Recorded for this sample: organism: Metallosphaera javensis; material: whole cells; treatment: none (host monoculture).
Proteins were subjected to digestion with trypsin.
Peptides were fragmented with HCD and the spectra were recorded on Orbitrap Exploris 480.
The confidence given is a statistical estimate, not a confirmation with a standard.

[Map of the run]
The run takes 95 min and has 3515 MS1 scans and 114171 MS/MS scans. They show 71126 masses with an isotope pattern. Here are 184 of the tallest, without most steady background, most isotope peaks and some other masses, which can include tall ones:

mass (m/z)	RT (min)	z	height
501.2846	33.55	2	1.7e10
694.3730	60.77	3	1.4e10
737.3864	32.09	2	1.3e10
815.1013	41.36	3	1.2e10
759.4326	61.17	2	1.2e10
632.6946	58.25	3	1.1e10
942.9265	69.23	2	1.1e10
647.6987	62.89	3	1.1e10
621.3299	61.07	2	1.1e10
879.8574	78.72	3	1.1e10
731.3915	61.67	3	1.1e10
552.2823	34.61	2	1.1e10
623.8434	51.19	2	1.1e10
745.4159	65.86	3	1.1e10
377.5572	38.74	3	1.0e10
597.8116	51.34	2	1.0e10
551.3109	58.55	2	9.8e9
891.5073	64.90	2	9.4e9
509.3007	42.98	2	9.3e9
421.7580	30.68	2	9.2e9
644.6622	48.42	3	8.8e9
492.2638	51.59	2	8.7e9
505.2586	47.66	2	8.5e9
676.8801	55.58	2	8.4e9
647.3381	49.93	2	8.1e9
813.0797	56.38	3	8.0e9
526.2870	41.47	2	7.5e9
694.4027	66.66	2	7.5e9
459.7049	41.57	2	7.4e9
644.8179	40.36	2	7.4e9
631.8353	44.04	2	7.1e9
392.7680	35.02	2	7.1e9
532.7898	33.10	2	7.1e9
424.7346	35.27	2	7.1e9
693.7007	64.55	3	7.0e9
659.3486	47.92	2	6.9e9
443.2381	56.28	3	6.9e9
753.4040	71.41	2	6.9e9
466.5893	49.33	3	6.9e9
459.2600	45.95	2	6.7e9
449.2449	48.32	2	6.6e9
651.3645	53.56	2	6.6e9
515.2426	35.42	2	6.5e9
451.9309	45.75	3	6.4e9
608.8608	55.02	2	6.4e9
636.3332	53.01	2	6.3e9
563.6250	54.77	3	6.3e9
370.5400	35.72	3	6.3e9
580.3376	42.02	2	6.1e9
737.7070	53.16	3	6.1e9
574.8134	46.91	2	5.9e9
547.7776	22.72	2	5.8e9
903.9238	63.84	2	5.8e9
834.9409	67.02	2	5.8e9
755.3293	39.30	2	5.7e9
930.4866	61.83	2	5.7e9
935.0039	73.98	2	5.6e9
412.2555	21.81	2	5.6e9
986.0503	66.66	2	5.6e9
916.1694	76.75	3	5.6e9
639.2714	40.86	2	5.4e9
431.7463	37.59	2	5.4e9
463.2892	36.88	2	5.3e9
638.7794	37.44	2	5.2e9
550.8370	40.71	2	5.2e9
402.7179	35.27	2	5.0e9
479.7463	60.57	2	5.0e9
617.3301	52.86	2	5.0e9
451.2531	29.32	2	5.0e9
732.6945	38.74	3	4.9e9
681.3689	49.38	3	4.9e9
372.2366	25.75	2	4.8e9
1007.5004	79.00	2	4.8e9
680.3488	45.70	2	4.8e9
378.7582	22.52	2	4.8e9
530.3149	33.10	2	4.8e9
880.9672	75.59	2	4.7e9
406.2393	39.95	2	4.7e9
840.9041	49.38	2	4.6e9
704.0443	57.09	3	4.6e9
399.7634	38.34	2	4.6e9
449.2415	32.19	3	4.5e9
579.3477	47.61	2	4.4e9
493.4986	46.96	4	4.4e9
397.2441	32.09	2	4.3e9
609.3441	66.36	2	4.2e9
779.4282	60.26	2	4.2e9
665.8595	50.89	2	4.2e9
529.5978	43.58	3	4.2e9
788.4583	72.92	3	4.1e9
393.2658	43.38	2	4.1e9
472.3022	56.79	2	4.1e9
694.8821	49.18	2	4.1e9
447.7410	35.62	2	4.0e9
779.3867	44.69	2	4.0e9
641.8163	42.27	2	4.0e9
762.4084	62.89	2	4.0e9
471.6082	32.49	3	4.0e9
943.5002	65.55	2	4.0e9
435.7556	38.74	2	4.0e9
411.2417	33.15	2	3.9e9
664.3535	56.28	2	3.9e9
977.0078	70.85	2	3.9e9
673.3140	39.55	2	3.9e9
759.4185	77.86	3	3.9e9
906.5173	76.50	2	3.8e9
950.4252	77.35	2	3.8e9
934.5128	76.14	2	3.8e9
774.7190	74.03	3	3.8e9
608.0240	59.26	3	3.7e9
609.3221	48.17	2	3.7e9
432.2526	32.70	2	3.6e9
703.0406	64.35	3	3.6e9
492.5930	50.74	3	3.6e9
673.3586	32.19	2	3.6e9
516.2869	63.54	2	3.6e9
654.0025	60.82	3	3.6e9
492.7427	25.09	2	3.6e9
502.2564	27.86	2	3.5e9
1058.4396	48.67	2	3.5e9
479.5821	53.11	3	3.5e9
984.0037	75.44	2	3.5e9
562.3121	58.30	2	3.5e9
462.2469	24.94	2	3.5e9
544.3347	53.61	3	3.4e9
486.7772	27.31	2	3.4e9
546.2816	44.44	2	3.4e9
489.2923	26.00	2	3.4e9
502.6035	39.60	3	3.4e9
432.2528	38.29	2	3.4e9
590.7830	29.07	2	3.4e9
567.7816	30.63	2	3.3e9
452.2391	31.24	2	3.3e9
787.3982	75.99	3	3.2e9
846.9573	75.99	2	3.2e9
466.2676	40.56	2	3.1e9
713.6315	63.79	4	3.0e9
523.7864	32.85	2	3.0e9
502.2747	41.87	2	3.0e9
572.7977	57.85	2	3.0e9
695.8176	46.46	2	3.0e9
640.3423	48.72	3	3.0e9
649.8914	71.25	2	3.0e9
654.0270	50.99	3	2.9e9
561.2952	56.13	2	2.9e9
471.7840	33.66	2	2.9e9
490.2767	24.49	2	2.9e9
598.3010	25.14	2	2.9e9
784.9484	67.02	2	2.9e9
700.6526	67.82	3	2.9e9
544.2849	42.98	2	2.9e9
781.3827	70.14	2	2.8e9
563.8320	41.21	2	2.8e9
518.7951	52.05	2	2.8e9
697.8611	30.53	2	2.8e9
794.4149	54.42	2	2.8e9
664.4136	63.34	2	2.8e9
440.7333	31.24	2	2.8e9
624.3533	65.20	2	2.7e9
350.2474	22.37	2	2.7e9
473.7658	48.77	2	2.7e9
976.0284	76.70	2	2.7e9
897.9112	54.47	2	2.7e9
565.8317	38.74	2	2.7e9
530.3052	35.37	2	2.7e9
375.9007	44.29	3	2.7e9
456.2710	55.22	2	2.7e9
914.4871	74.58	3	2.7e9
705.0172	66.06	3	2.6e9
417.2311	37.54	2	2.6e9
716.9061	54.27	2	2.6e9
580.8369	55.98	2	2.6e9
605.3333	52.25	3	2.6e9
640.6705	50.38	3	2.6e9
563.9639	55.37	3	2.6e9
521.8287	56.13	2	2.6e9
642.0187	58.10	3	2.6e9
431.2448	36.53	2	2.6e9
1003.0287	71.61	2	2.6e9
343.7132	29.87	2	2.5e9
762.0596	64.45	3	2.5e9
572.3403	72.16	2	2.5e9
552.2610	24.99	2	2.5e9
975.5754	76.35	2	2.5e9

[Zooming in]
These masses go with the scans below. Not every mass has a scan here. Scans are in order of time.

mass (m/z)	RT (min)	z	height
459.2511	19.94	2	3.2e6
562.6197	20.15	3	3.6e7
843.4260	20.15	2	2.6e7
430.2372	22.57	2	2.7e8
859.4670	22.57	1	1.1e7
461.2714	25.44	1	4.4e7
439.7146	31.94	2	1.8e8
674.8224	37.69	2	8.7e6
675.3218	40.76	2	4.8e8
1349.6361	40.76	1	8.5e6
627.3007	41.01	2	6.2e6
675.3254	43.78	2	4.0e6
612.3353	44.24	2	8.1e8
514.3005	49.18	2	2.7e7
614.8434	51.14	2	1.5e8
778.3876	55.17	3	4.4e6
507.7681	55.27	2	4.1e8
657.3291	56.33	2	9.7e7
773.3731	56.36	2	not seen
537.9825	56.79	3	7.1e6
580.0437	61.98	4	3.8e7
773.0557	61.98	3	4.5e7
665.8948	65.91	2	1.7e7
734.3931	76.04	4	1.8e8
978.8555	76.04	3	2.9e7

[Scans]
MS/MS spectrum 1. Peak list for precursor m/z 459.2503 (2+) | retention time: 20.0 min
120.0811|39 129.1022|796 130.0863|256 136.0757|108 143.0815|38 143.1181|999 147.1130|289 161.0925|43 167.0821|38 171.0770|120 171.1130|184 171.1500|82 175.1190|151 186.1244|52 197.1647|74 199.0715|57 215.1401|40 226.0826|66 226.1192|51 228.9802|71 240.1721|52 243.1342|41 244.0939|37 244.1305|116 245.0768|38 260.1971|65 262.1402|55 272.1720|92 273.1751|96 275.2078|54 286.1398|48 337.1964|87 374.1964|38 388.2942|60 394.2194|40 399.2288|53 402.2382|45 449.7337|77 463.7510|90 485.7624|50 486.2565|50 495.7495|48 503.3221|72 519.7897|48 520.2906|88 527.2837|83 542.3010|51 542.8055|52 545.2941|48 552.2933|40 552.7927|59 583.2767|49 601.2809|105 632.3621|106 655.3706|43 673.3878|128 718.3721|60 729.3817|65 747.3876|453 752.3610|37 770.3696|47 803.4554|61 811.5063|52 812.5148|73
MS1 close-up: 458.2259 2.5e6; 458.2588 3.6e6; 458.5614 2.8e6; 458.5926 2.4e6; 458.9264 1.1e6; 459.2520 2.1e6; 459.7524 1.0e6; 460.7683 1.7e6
Marked peaks: 129.10 = y1-H2O | 130.09 = y1-NH3 | 143.12 = a2 | 147.11 = y1 | 171.11 = b2 | 260.20 = y2 | 286.14 = b3 | 374.20 = y6^2 | 388.29 = y3 | 486.26 = internal EDKL | 503.32 = y4 | 632.36 = y5 | 729.38 = y6-H2O | 747.39 = y6
Candidate: GLDEDKLK
Assignment confidence: 95%

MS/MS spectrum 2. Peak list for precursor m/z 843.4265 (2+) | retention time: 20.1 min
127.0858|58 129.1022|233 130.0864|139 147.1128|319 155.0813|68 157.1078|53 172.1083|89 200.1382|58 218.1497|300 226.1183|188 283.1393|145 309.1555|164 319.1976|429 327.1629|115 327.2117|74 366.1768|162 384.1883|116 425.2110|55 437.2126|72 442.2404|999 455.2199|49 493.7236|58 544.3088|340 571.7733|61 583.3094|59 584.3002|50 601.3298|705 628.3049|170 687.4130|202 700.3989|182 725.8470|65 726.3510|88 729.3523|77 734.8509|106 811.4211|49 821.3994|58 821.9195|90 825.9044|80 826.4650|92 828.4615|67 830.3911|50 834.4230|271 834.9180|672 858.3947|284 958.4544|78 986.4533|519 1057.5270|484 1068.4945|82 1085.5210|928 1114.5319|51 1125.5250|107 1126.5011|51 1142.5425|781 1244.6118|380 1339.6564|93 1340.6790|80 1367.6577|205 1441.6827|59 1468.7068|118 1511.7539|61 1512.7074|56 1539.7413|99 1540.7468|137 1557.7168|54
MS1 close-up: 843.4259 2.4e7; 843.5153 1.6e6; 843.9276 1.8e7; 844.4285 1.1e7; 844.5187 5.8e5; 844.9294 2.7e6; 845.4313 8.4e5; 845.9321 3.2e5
Marked peaks: 127.09 = internal GP-CO | 129.10 = y1-H2O | 130.09 = y1-NH3 | 147.11 = y1 | 155.08 = internal GP | 200.14 = y2-H2O | 218.15 = y2 | 226.12 = internal PQ | 283.14 = internal GPQ | 319.20 = y3 | 327.21 = b3 | 384.19 = internal GPQT | 425.21 = b4-NH3 | 442.24 = b4 | 544.31 = y5 | 571.77 = b11^2 | 584.30 = y6-NH3 | 601.33 = y6 | 628.30 = b6 | 700.40 = y7 | 725.85 = b14-H2O^2 | 726.35 = b14-H2O^2 iso1 | 729.35 = b7 | 734.85 = b14^2 | 828.46 = y8 | 834.42 = precursor-H2O^2 | 834.92 = precursor-NH3^2 | 858.39 = b8 | 958.45 = a9 | 986.45 = b9 | 1057.53 = a10 | 1068.49 = b10-NH3 | 1085.52 = b10 | 1125.53 = b11-NH3 | 1142.54 = b11 | 1244.61 = y12 | 1339.66 = a13 | 1367.66 = b13 | 1441.68 = y14-NH3 | 1468.71 = b14 | 1511.75 = a15 | 1512.71 = y15-NH3 | 1539.74 = b15 | 1540.75 = b15 iso1
Candidate: RAVDGETEQVGPQTAK
Assignment confidence: 99%

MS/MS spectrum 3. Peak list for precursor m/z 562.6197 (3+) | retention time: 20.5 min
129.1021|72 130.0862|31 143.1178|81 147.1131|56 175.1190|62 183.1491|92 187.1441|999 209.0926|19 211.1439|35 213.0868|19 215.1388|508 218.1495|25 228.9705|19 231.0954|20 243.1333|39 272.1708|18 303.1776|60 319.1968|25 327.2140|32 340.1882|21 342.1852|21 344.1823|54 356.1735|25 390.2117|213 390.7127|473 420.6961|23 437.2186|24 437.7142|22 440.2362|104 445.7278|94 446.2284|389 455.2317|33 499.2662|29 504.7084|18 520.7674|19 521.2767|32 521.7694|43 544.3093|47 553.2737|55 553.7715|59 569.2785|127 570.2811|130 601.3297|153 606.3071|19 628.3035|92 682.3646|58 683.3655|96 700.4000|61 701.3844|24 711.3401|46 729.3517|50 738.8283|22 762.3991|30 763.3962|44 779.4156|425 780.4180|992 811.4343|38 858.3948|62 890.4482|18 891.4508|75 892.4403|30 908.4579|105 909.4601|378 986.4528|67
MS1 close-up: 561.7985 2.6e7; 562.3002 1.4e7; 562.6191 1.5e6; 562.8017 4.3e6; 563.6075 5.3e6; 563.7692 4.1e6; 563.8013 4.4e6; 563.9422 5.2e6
Same neutral mass as scan 2, in a different charge state and at about the same time. Recurring here: scan 2's b8, b9, y1, y2, y3, y5, y6 and y7.
Marked peaks: 129.10 = y1-H2O | 130.09 = y1-NH3 | 147.11 = y1 | 218.15 = y2 | 319.20 = y3 | 327.21 = b3 | 356.17 = b7-H2O^2 | 420.70 = b8-H2O^2 | 499.27 = b5 | 520.77 = y10-H2O^2 | 544.31 = y5 | 601.33 = y6 | 628.30 = b6 | 683.37 = y7-NH3 | 700.40 = y7 | 711.34 = b7-H2O | 729.35 = b7 | 811.43 = y8-NH3 | 858.39 = b8 | 986.45 = b9
Candidate: RAVDGETEQVGPQTAK
Assignment confidence: 90%

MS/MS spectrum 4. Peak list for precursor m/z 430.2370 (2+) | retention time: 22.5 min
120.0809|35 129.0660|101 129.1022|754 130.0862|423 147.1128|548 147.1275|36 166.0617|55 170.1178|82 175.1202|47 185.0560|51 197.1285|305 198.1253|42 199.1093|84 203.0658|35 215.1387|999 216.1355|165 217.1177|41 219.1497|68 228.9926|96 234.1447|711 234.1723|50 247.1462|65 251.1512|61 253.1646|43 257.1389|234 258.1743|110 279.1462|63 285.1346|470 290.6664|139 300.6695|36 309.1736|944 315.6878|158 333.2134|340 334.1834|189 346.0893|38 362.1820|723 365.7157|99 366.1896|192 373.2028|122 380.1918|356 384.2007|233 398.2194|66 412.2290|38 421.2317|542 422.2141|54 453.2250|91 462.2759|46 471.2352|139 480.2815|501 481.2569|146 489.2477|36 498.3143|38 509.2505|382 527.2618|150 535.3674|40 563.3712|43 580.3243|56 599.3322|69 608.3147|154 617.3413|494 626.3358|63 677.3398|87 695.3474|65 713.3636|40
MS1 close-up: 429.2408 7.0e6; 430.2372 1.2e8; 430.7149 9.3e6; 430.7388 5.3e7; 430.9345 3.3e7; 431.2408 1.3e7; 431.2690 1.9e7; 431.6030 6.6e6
Marked peaks: 120.08 = imm F | 129.10 = y1-H2O | 130.09 = y1-NH3 | 147.11 = y1 | 215.14 = a2 | 216.14 = y2-H2O | 217.12 = y2-NH3 | 219.15 = internal FV-CO | 234.14 = y2 | 247.15 = internal FV | 251.15 = internal IH | 257.14 = internal HF-CO | 285.13 = internal HF | 309.17 = y5^2 | 333.21 = y3 | 362.18 = b3-H2O | 365.72 = y6^2 | 380.19 = b3 | 384.20 = internal HFV | 398.22 = internal IHF | 421.23 = precursor-H2O^2 | 462.28 = y4-H2O | 471.24 = internal HFVS | 480.28 = y4 | 509.25 = b4-H2O | 527.26 = b4 | 599.33 = y5-H2O | 608.31 = b5-H2O | 617.34 = y5 | 626.34 = b5 | 695.35 = b6-H2O | 713.36 = b6
Candidate: EIHFVSK
Assignment confidence: 99%

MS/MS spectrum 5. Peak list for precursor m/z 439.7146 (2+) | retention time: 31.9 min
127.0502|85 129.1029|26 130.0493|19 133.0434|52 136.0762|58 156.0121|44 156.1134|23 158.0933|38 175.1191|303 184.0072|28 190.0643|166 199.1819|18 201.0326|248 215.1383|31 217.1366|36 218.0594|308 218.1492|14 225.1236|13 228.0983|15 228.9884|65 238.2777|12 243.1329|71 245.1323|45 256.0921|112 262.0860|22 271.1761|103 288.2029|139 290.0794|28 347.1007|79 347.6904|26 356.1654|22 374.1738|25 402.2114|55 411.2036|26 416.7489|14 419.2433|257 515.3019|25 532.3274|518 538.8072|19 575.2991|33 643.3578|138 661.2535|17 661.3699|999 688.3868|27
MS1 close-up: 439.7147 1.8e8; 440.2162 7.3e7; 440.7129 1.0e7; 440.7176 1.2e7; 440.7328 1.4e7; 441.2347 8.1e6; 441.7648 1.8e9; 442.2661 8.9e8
Marked peaks: 133.04 = imm C(cam) | 158.09 = y1-NH3 | 175.12 = y1 | 190.06 = a2 | 215.14 = internal EL-CO | 217.14 = internal LM-CO | 218.06 = b2 | 225.12 = internal EL-H2O | 243.13 = internal EL | 245.13 = internal LM | 262.09 = internal C[Carbamidomethyl]E-CO | 271.18 = y2-NH3 | 288.20 = y2 | 290.08 = internal C[Carbamidomethyl]E | 347.10 = b3 | 356.17 = internal ELM-H2O | 374.17 = internal ELM | 411.20 = y6^2 | 419.24 = y3 | 515.30 = y4-NH3 | 532.33 = y4 | 643.36 = y5-H2O | 661.37 = y5
Candidate: GC[Carbamidomethyl]ELMLR
Assignment confidence: 99%

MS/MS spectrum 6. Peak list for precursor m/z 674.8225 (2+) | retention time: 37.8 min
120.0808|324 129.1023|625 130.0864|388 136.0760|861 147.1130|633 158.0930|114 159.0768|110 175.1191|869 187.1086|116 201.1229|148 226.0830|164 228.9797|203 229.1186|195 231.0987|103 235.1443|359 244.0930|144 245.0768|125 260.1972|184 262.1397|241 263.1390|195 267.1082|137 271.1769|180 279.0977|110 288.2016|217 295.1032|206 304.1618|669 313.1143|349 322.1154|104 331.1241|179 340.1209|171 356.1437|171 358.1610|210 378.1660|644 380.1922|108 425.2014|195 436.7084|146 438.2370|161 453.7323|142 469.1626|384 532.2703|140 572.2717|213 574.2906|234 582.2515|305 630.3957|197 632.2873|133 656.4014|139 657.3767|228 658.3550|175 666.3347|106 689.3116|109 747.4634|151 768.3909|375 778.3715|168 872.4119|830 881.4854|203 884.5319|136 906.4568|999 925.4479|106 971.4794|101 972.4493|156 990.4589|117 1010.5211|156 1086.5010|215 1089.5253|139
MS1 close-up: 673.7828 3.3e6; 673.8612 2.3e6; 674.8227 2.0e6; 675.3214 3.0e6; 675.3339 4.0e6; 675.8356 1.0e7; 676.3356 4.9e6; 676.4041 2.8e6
Marked peaks: 136.08 = imm Y | 158.09 = y1-NH3 | 175.12 = y1 | 235.14 = a2 | 263.14 = b2 | 304.16 = y2 | 358.16 = internal IDE | 378.17 = b3 | 436.71 = y7^2 | 532.27 = y4 | 574.29 = b5 | 872.41 = y7 | 971.48 = y8 | 1086.50 = y9
Candidate: VYDVPQDIDER
Assignment confidence: 99%

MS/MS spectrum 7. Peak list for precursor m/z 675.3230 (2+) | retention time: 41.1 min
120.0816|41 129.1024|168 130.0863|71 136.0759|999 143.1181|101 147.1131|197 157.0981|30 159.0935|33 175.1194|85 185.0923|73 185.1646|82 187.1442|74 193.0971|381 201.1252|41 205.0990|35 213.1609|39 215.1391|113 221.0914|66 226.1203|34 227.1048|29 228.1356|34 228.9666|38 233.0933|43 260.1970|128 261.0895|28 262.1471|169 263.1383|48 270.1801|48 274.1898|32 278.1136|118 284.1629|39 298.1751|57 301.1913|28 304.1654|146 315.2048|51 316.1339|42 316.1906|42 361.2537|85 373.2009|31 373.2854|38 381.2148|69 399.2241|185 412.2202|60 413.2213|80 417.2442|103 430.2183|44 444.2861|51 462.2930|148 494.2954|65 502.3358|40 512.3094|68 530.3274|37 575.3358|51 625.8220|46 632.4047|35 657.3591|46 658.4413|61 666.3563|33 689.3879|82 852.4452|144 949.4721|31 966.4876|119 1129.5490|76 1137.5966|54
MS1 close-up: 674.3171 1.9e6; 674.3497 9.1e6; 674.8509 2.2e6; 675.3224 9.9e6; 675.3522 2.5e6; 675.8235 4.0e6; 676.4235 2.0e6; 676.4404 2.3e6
Marked peaks: 129.10 = y1-H2O | 130.09 = y1-NH3 | 136.08 = imm Y | 147.11 = y1 | 193.10 = a2 | 221.09 = b2 | 575.34 = y5 | 689.39 = y6 | 852.45 = y7 | 966.49 = y8 | 1129.55 = y9
Candidate: GYYNYNLTVDK
Assignment confidence: 99%

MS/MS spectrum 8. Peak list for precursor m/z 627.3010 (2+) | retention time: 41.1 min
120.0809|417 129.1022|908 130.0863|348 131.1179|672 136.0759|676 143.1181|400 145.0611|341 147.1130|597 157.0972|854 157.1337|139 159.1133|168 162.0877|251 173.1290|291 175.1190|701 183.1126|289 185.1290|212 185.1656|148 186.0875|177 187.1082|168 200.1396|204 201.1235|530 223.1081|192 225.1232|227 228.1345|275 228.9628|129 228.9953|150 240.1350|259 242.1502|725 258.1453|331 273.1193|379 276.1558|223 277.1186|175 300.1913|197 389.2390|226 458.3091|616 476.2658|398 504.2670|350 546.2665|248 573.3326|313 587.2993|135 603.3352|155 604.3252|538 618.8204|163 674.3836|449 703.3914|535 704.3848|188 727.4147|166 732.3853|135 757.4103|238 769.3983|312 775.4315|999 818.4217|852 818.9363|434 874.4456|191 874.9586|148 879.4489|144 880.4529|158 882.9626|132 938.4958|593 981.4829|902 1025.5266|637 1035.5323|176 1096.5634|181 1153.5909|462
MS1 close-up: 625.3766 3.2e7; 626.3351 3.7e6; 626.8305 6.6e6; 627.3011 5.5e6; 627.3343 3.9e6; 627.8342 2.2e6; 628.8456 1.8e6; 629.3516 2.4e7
Marked peaks: 136.08 = imm Y | 145.06 = b2 | 175.12 = y1 | 273.12 = b3 | 476.27 = y4 | 546.27 = y9-H2O^2 | 587.30 = y5-NH3 | 604.33 = y5 | 703.39 = y6 | 818.42 = y7 | 981.48 = y8
Candidate: SGQYDVQGLMR
Assignment confidence: 99%

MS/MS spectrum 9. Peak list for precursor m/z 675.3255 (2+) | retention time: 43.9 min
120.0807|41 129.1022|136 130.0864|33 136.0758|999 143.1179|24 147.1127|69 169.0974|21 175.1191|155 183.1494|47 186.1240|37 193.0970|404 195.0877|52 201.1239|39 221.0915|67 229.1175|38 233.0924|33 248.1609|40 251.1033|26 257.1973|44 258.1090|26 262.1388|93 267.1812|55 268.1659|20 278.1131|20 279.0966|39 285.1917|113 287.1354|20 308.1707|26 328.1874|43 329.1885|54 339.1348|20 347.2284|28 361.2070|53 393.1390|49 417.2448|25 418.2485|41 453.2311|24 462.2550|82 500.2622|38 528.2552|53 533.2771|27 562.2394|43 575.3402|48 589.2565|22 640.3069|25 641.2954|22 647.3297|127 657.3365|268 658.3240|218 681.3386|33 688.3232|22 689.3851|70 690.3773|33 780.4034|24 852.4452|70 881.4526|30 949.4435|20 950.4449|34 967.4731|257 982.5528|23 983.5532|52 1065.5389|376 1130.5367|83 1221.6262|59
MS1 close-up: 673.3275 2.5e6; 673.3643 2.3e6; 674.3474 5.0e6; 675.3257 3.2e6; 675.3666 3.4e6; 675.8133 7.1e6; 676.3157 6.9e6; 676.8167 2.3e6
The same precursor as scan 7, but 3 min later. Shared peaks include that scan's b2, y1, y5, y6 and y7.
Marked peaks: 129.10 = y1-H2O | 130.09 = y1-NH3 | 136.08 = imm Y | 147.11 = y1 | 193.10 = a2 | 221.09 = b2 | 262.14 = y2 | 361.21 = y3 | 462.26 = y4 | 575.34 = y5 | 689.39 = y6 | 852.45 = y7
Candidate: GYYNYNLTVDK
Assignment confidence: 99%

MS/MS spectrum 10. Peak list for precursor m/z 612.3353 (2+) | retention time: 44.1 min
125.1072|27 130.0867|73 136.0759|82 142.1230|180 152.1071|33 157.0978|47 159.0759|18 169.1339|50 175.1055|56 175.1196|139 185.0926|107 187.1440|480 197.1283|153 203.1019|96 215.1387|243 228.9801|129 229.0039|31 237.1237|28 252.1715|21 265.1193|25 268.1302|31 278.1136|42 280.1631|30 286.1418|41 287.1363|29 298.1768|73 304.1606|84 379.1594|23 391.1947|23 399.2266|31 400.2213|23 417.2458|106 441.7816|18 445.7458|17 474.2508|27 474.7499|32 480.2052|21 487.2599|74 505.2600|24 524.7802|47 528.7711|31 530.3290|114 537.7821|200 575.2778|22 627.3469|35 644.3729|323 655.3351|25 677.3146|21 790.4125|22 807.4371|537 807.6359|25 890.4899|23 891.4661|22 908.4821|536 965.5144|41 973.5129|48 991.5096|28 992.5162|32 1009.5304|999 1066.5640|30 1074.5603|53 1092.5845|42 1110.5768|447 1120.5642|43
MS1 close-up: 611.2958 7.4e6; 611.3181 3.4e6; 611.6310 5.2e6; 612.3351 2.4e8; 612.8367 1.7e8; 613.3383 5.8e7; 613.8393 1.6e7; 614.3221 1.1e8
Marked peaks: 136.08 = imm Y | 175.11 = internal TT-CO | 175.12 = y1 | 185.09 = internal TT-H2O | 187.14 = a2 | 197.13 = b2-H2O | 203.10 = internal TT | 215.14 = b2 | 237.12 = internal TY-CO | 265.12 = internal TY | 278.11 = internal YN | 287.14 = y2-NH3 | 298.18 = b3-H2O | 304.16 = y2 | 379.16 = internal TYN | 391.19 = internal YNL | 399.23 = b4-H2O | 400.22 = y3-NH3 | 417.25 = y3 | 445.75 = y7-H2O^2 | 480.21 = internal TTYN | 530.33 = y4 | 627.35 = y5-NH3 | 644.37 = y5 | 677.31 = b6-NH3 | 891.47 = y7-NH3 | 908.48 = y7 | 991.51 = y8-H2O | 992.52 = y8-H2O iso1 | 1009.53 = y8 | 1110.58 = y9
Candidate: ITTTYNLLER
Assignment confidence: 99%

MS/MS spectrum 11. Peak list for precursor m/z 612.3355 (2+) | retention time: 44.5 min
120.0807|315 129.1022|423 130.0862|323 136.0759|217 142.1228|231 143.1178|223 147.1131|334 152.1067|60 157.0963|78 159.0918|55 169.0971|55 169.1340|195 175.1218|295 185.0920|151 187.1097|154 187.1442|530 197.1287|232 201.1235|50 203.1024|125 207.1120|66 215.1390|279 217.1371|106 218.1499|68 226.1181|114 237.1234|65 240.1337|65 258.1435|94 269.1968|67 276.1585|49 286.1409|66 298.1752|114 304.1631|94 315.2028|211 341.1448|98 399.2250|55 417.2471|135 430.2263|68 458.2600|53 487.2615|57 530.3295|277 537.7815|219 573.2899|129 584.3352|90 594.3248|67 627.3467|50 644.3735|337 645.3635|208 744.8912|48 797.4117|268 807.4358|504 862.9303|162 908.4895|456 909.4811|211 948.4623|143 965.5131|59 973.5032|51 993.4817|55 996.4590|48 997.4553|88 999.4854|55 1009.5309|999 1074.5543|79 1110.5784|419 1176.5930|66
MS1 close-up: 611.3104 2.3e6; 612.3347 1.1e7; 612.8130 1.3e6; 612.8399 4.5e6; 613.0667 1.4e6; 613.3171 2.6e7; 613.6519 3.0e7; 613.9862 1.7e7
Same precursor as scan 10 and at about the same time. Recurring here: that scan's y1, y2, y3, y4, y5, y7, y8 and y9.
Marked peaks: 136.08 = imm Y | 175.12 = y1 | 185.09 = internal TT-H2O | 187.14 = a2 | 197.13 = b2-H2O | 203.10 = internal TT | 215.14 = b2 | 298.18 = b3-H2O | 304.16 = y2 | 399.23 = b4-H2O | 417.25 = y3 | 530.33 = y4 | 627.35 = y5-NH3 | 644.37 = y5 | 807.44 = b7 | 908.49 = y7 | 1009.53 = y8 | 1110.58 = y9
Candidate: ITTTYNLLER
Assignment confidence: 99%

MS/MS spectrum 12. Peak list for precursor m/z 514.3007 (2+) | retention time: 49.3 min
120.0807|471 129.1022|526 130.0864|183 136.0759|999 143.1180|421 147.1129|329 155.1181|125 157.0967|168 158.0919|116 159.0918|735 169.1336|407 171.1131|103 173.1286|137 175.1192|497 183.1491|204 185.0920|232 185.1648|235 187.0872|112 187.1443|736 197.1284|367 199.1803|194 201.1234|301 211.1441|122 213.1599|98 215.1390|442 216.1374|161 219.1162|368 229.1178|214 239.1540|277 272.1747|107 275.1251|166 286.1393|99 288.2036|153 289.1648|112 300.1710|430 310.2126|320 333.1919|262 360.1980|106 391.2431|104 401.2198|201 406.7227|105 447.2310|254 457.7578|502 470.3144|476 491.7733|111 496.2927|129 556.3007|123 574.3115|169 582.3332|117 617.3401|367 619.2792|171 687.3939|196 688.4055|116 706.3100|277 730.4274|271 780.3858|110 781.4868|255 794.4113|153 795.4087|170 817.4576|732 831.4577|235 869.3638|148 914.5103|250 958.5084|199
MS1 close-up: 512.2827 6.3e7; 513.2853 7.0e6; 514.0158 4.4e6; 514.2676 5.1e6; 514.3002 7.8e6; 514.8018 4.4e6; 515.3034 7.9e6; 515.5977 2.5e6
Marked peaks: 129.10 = y1-H2O | 130.09 = y1-NH3 | 147.11 = y1 | 159.09 = imm W | 183.15 = a2 | 211.14 = b2 | 333.19 = y2 | 457.76 = y8^2 | 617.34 = y5 | 730.43 = y6 | 817.46 = y7 | 914.51 = y8
Candidate: IPSIGQVWK
Assignment confidence: 99%

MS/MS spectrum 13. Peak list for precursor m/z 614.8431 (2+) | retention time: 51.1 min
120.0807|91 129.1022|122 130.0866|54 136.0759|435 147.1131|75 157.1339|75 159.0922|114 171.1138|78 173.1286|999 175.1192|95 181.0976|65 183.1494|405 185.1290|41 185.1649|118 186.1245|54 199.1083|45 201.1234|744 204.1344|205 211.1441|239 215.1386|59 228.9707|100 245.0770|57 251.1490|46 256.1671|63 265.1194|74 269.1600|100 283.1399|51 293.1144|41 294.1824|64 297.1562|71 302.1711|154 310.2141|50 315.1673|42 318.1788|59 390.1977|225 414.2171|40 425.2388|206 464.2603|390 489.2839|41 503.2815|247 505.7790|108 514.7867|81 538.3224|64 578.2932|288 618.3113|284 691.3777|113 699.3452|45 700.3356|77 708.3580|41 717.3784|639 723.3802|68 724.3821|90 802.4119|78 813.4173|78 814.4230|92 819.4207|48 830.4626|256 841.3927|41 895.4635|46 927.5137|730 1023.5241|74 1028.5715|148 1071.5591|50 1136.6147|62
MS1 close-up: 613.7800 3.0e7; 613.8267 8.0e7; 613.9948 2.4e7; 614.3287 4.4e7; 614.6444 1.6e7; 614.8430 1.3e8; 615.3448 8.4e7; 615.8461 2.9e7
Marked peaks: 129.10 = y1-H2O | 130.09 = y1-NH3 | 147.11 = y1 | 171.11 = internal IG | 173.13 = a2 | 181.10 = internal TP-H2O | 183.15 = internal PI-CO | 186.12 = y2-H2O | 199.11 = internal TP | 201.12 = b2 | 204.13 = y2 | 211.14 = internal PI | 215.14 = internal LT | 302.17 = b3 | 310.21 = internal PIV | 315.17 = y3-H2O | 390.20 = y4 | 425.24 = internal PIVD | 464.26 = y9^2 | 503.28 = y5 | 505.78 = y10-H2O^2 | 514.79 = y10^2 | 538.32 = internal PIVDI | 618.31 = y6 | 717.38 = y7 | 830.46 = y8 | 927.51 = y9 | 1028.57 = y10
Candidate: SLTPIVDIGEGK
Assignment confidence: 99%

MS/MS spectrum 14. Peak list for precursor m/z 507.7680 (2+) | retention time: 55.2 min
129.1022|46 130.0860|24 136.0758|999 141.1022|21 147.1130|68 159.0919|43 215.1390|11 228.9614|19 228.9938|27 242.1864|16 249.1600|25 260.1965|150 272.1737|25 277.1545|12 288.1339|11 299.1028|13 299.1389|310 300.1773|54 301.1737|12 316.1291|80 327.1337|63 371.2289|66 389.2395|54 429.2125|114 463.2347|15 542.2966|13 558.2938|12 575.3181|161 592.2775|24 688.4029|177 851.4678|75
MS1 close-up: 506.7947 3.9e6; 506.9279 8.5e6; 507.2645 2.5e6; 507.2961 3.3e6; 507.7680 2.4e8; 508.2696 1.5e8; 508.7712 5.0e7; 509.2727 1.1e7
Marked peaks: 129.10 = y1-H2O | 130.09 = y1-NH3 | 136.08 = imm Y | 147.11 = y1 | 159.09 = imm W | 242.19 = y2-H2O | 249.16 = internal YI-CO | 260.20 = y2 | 277.15 = internal YI | 288.13 = internal WE-CO | 299.14 = a2 | 316.13 = internal WE | 327.13 = b2 | 371.23 = y3-H2O | 389.24 = y3 | 429.21 = internal IWE | 463.23 = internal YIW | 542.30 = internal IWEL | 558.29 = y4-NH3 | 575.32 = y4 | 592.28 = internal YIWE | 688.40 = y5 | 851.47 = y6
Candidate: YYIWELK
Assignment confidence: 99%

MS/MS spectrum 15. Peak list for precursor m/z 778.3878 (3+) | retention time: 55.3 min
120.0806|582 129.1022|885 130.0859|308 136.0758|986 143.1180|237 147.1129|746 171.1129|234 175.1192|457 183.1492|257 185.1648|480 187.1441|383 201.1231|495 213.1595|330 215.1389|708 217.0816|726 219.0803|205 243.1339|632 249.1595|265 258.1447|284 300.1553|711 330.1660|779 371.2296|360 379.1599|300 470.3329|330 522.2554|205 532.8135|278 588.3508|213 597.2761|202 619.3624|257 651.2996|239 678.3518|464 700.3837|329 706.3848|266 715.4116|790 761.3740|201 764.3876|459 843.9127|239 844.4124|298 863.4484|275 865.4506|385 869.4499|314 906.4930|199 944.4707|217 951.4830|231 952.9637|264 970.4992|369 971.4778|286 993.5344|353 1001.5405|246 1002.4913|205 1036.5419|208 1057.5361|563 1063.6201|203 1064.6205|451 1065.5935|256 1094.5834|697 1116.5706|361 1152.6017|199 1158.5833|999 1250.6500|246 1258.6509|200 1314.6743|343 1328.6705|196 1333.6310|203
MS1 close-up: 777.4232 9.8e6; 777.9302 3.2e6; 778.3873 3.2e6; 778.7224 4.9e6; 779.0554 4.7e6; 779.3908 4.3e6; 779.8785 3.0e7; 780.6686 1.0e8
Marked peaks: 120.08 = imm F | 129.10 = y1-H2O | 130.09 = y1-NH3 | 136.08 = imm Y | 147.11 = y1 | 217.08 = b2 | 258.14 = y2-H2O | 330.17 = b3 | 522.26 = y4 | 651.30 = y5 | 700.38 = y6-CH4SO | 764.39 = y6 | 843.91 = y14^2 | 844.41 = y14^2 iso1 | 863.45 = y7 | 952.96 = y16^2 | 970.50 = y17-CH4SO^2 | 1002.49 = y17^2 | 1116.57 = y19^2 | 1333.63 = b12
Candidate: TDIVAFHDLTGYHVIEVM[Oxidation]EK
Assignment confidence: 98%

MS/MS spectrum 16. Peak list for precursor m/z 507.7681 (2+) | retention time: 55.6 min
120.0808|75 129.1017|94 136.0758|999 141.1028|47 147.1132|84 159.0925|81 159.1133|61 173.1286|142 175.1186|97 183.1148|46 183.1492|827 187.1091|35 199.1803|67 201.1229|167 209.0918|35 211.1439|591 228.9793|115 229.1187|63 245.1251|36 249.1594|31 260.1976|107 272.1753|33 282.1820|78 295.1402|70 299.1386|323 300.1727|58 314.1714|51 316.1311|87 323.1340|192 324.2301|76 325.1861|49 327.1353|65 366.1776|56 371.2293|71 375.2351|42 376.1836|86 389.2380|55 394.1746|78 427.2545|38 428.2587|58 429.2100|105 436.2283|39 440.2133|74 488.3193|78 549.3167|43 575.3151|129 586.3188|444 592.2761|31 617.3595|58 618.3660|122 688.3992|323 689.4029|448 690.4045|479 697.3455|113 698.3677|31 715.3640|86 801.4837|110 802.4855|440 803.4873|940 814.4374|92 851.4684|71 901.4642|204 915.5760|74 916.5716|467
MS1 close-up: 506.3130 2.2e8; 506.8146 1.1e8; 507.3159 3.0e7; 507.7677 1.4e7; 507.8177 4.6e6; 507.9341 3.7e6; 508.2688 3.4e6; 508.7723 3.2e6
The same precursor as scan 14 and at about the same time. The peaks in common include scan 14's b2, y1, y2, y3, y4, y5 and y6.
Marked peaks: 129.10 = y1-H2O | 136.08 = imm Y | 147.11 = y1 | 159.09 = imm W | 260.20 = y2 | 299.14 = a2 | 327.14 = b2 | 371.23 = y3-H2O | 389.24 = y3 | 429.21 = internal IWE | 440.21 = b3 | 575.32 = y4 | 592.28 = internal YIWE | 688.40 = y5 | 851.47 = y6
Candidate: YYIWELK
Assignment confidence: 99%

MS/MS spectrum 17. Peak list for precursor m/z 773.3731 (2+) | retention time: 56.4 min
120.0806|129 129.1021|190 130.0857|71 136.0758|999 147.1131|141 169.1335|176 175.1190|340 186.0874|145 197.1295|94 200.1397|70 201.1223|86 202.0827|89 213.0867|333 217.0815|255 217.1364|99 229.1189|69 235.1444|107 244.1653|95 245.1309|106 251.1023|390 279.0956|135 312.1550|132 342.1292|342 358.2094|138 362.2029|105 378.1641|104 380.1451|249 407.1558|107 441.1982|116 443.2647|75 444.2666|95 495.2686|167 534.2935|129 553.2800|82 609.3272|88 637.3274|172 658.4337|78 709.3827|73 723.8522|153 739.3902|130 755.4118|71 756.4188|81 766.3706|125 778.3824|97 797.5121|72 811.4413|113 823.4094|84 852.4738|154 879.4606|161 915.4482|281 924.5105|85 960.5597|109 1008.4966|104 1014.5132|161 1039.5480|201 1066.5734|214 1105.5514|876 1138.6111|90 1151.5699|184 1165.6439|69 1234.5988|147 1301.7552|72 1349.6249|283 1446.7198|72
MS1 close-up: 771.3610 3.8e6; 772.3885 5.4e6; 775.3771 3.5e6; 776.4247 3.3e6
Marked peaks: 136.08 = imm Y | 169.13 = a2 | 175.12 = y1 | 197.13 = b2 | 312.16 = b3 | 342.13 = internal PDE | 441.20 = b4 | 553.28 = y9^2 | 637.33 = y5 | 723.85 = y12^2 | 766.37 = y6 | 879.46 = y7 | 1008.50 = y8 | 1105.55 = y9 | 1234.60 = y10 | 1349.62 = y11
Candidate: VPDEPELEALYDR
Assignment confidence: 99%

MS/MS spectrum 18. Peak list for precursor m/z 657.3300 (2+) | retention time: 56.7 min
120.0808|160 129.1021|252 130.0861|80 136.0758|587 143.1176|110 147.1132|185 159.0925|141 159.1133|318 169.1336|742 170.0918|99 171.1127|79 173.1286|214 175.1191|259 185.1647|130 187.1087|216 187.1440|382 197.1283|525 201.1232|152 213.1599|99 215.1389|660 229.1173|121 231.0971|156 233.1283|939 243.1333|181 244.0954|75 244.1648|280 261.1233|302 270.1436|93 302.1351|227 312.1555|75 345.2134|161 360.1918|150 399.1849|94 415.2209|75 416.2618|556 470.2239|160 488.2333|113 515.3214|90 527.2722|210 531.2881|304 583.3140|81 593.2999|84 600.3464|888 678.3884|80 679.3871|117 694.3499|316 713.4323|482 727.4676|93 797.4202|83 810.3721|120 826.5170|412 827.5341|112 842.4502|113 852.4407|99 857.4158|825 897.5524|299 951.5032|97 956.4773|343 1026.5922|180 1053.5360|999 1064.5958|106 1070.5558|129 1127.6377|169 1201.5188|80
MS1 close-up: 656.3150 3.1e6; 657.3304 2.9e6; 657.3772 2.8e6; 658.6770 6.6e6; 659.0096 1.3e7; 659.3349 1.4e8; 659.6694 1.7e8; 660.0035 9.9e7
Marked peaks: 136.08 = imm Y | 175.12 = y1 | 233.13 = a2 | 261.12 = b2 | 360.19 = internal YPV | 416.26 = y4 | 527.27 = y9^2 | 531.29 = y5 | 694.35 = y6 | 857.42 = y7 | 956.48 = y8 | 1053.54 = y9
Candidate: PYPVYYDGLAR
Assignment confidence: 99%

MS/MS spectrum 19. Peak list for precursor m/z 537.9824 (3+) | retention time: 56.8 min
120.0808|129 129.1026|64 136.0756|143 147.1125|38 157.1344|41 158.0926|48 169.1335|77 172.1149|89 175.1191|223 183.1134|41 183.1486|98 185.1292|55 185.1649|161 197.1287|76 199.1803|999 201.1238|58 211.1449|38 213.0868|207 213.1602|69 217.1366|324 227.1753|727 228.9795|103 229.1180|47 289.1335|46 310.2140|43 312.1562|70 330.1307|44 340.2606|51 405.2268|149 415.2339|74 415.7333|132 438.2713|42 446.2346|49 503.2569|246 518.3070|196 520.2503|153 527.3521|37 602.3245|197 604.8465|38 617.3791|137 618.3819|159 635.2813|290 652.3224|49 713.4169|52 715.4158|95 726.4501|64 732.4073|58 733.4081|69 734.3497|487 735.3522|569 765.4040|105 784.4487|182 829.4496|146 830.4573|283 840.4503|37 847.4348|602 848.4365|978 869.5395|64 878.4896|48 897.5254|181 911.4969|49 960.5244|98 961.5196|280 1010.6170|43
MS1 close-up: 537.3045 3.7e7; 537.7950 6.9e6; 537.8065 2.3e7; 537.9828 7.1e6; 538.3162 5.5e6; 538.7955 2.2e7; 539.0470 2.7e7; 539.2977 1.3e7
Marked peaks: 120.08 = imm F | 129.10 = a2 | 158.09 = y1-NH3 | 175.12 = y1 | 446.23 = y4 | 503.26 = y5 | 602.32 = y6 | 713.42 = b7 | 715.42 = y7 | 784.45 = b8 | 869.54 = a9 | 897.53 = b9 | 1010.62 = b10
Candidate: GVRPFGVALIVGGVDR
Assignment confidence: 90%

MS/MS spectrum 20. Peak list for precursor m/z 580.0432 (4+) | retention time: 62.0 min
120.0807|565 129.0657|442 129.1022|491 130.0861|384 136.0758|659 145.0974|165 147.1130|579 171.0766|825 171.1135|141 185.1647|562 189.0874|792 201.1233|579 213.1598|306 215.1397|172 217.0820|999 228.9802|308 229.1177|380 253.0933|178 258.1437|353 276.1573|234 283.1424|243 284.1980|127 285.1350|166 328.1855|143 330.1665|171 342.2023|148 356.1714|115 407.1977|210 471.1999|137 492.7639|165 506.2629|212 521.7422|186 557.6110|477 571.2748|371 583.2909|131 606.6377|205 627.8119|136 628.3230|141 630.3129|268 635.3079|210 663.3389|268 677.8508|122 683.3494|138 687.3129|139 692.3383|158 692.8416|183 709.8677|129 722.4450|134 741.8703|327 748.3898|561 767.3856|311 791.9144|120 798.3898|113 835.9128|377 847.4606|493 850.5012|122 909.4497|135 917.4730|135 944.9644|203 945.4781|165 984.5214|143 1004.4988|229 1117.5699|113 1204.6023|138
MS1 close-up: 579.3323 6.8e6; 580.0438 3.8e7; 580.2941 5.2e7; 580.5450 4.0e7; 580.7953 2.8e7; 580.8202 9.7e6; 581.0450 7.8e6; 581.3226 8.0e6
Relative to scan 15, the neutral mass is about 16.00 Da lighter. The peaks in common include scan 15's b2, b3 and y1. Shifted by that mass, divided by the ion's charge: scan 15's y4 to 506.26, y5 to 635.31, y6 to 748.39, y7 to 847.46, y14^2 to 835.91.
Marked peaks: 120.08 = imm F | 129.10 = y1-H2O | 130.09 = y1-NH3 | 136.08 = imm Y | 147.11 = y1 | 171.11 = internal VA | 185.16 = internal IV-CO | 189.09 = a2 | 201.12 = internal DI-CO | 213.16 = internal IV | 215.14 = internal LT | 217.08 = b2 | 229.12 = internal DI | 253.09 = internal HD | 258.14 = y2-H2O | 276.16 = y2 | 284.20 = internal IVA | 285.14 = internal FH | 328.19 = internal DIV | 330.17 = b3 | 342.20 = internal VIE | 356.17 = internal AFH | 407.20 = y3 | 471.20 = internal AFHD | 492.76 = y8^2 | 506.26 = y4 | 557.61 = y14^3 | 606.64 = y15^3 | 630.31 = y16^3 | 635.31 = y5 | 663.34 = y17^3 | 709.87 = y12^2 | 748.39 = y6 | 767.39 = y13^2 | 835.91 = y14^2 | 847.46 = y7 | 909.45 = y15^2 | 944.96 = y16^2 | 984.52 = y8 | 1204.60 = y10
Candidate: TDIVAFHDLTGYHVIEVMEK
Assignment confidence: 99%

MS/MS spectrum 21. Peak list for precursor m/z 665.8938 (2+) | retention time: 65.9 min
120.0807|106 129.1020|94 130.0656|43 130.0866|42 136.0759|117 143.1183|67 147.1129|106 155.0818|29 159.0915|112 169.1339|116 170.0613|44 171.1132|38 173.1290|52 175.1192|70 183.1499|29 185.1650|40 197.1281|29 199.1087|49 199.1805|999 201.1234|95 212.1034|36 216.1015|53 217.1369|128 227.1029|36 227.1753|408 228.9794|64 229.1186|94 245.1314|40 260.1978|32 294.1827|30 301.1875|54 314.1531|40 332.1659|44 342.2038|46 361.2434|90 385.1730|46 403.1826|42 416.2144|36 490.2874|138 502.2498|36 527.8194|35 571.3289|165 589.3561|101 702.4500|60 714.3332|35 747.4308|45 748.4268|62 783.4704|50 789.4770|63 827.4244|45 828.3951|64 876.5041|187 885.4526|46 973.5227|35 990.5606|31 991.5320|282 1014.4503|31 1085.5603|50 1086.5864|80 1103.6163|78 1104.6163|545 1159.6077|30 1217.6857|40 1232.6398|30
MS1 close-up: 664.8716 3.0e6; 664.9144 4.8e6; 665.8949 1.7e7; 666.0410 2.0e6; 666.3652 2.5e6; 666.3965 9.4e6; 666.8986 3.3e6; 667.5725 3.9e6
Marked peaks: 129.10 = y1-H2O | 130.09 = y1-NH3 | 147.11 = y1 | 173.13 = internal SL-CO | 199.18 = a2 | 201.12 = internal SL | 227.18 = b2 | 229.12 = internal LD | 260.20 = y2 | 342.20 = internal ILD | 361.24 = y3 | 403.18 = internal LDSS | 490.29 = y4 | 589.36 = y5 | 789.48 = y7 | 876.50 = y8 | 973.52 = y9-H2O | 991.53 = y9 | 1104.62 = y10
Candidate: LILDSSLVETLK
Assignment confidence: 99%

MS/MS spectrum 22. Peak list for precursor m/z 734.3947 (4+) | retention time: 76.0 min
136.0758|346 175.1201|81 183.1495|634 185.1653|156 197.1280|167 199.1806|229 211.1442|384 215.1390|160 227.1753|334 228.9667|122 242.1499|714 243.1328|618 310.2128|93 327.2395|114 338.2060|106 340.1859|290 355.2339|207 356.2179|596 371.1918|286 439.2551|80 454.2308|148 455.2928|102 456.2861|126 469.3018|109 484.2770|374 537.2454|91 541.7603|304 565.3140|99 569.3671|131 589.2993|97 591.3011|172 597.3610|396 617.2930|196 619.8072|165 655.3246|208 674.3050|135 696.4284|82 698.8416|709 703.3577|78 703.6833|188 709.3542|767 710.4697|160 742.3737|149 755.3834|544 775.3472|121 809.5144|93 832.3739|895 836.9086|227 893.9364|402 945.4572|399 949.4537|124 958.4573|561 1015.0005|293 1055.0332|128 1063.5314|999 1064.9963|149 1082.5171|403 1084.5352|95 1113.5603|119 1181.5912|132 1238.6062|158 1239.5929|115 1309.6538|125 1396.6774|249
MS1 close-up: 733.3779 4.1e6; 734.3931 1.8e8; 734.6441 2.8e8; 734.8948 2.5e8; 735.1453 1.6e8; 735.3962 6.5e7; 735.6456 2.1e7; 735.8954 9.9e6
Marked peaks: 136.08 = imm Y | 175.12 = y1 | 183.15 = internal PL-CO | 197.13 = internal VP | 199.18 = internal II-CO | 211.14 = internal PL | 215.14 = internal IE-CO | 227.18 = internal II | 242.15 = b3 | 243.13 = internal IE | 310.21 = internal LVP | 327.24 = a4 | 338.21 = internal IIE-H2O | 340.19 = internal PLE | 355.23 = b4 | 356.22 = internal IIE | 439.26 = internal VPLE | 454.23 = internal PLEN | 469.30 = internal IIEL | 484.28 = b5 | 537.25 = y4 | 541.76 = y9^2 | 569.37 = a6 | 591.30 = y10^2 | 597.36 = b6 | 617.29 = internal PLENY | 619.81 = y11^2 | 655.32 = y12^2 | 674.31 = y5 | 698.84 = y13^2 | 709.35 = y19^3 | 742.37 = y20^3 | 755.38 = y14^2 | 775.35 = y6 | 809.51 = b8 | 832.37 = y7 | 836.91 = y15^2 | 893.94 = y16^2 | 945.46 = y8 | 949.45 = y17-H2O^2 | 958.46 = y17^2 | 1015.00 = y18^2 | 1063.53 = y19^2 | 1082.52 = y9 | 1181.59 = y10 | 1238.61 = y11 | 1309.65 = y12 | 1396.68 = y13
Candidate: GAIIELLVPLENYLSAGVHIGTHTC[Carbamidomethyl]TR
Assignment confidence: 99%

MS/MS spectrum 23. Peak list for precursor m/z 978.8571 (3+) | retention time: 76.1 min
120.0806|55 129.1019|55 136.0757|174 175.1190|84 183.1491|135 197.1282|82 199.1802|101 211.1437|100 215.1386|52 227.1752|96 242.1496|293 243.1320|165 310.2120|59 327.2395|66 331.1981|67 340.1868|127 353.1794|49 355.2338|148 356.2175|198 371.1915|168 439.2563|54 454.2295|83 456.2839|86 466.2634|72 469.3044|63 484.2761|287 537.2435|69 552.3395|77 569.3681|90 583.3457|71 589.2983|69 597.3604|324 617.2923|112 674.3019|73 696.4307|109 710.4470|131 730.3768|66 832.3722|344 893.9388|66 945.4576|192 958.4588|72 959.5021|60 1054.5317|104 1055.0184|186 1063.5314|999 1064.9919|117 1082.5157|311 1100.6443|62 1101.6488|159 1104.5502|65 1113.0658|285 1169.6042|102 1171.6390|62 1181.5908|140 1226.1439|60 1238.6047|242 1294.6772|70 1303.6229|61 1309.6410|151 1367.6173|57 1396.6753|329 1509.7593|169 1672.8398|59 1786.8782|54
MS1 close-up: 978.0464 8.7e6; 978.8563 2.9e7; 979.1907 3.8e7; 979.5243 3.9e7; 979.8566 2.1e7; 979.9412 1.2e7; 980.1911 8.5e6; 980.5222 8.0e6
The same neutral mass as scan 22, in a different charge state and at about the same time. Recurring here: that scan's y9, y10, y11, y12, y13, y16^2, y17^2 and y19^2.
Marked peaks: 136.08 = imm Y | 175.12 = y1 | 183.15 = internal PL-CO | 197.13 = internal VP | 199.18 = internal II-CO | 211.14 = internal PL | 215.14 = internal IE-CO | 227.18 = internal II | 242.15 = b3 | 243.13 = internal IE | 310.21 = internal LVP | 327.24 = a4 | 340.19 = internal PLE | 355.23 = b4 | 356.22 = internal IIE | 439.26 = internal VPLE | 454.23 = internal PLEN | 456.28 = a5 | 466.26 = b5-H2O | 469.30 = internal IIEL | 484.28 = b5 | 537.24 = y4 | 569.37 = a6 | 597.36 = b6 | 617.29 = internal PLENY | 674.30 = y5 | 710.45 = b7 | 730.38 = internal PLENYL | 832.37 = y7 | 893.94 = y16^2 | 945.46 = y8 | 958.46 = y17^2 | 1055.02 = y19-NH3^2 | 1063.53 = y19^2 | 1082.52 = y9 | 1104.55 = y20-NH3^2 | 1113.07 = y20^2 | 1169.60 = y21^2 | 1181.59 = y10 | 1226.14 = y22^2 | 1238.60 = y11 | 1309.64 = y12 | 1396.68 = y13 | 1509.76 = y14 | 1786.88 = y16
Candidate: GAIIELLVPLENYLSAGVHIGTHTC[Carbamidomethyl]TR
Assignment confidence: 99%

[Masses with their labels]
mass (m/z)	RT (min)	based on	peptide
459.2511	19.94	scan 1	GLDEDKLK
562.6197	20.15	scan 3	RAVDGETEQVGPQTAK
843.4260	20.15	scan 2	RAVDGETEQVGPQTAK
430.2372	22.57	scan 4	EIHFVSK
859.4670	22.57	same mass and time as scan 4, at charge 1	EIHFVSK
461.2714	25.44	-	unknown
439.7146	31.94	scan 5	GC[Carbamidomethyl]ELMLR
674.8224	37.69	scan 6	VYDVPQDIDER
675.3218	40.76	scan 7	GYYNYNLTVDK
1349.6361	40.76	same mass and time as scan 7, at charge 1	GYYNYNLTVDK
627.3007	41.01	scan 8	SGQYDVQGLMR
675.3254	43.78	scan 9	GYYNYNLTVDK
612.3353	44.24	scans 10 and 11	ITTTYNLLER
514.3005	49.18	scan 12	IPSIGQVWK
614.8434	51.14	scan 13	SLTPIVDIGEGK
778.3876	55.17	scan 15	TDIVAFHDLTGYHVIEVM[Oxidation]EK
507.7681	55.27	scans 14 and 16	YYIWELK
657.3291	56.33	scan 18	PYPVYYDGLAR
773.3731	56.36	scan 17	VPDEPELEALYDR
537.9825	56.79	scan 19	GVRPFGVALIVGGVDR
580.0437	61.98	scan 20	TDIVAFHDLTGYHVIEVMEK
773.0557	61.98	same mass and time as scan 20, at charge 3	TDIVAFHDLTGYHVIEVMEK
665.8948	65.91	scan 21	LILDSSLVETLK
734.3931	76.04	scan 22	GAIIELLVPLENYLSAGVHIGTHTC[Carbamidomethyl]TR
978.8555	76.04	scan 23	GAIIELLVPLENYLSAGVHIGTHTC[Carbamidomethyl]TR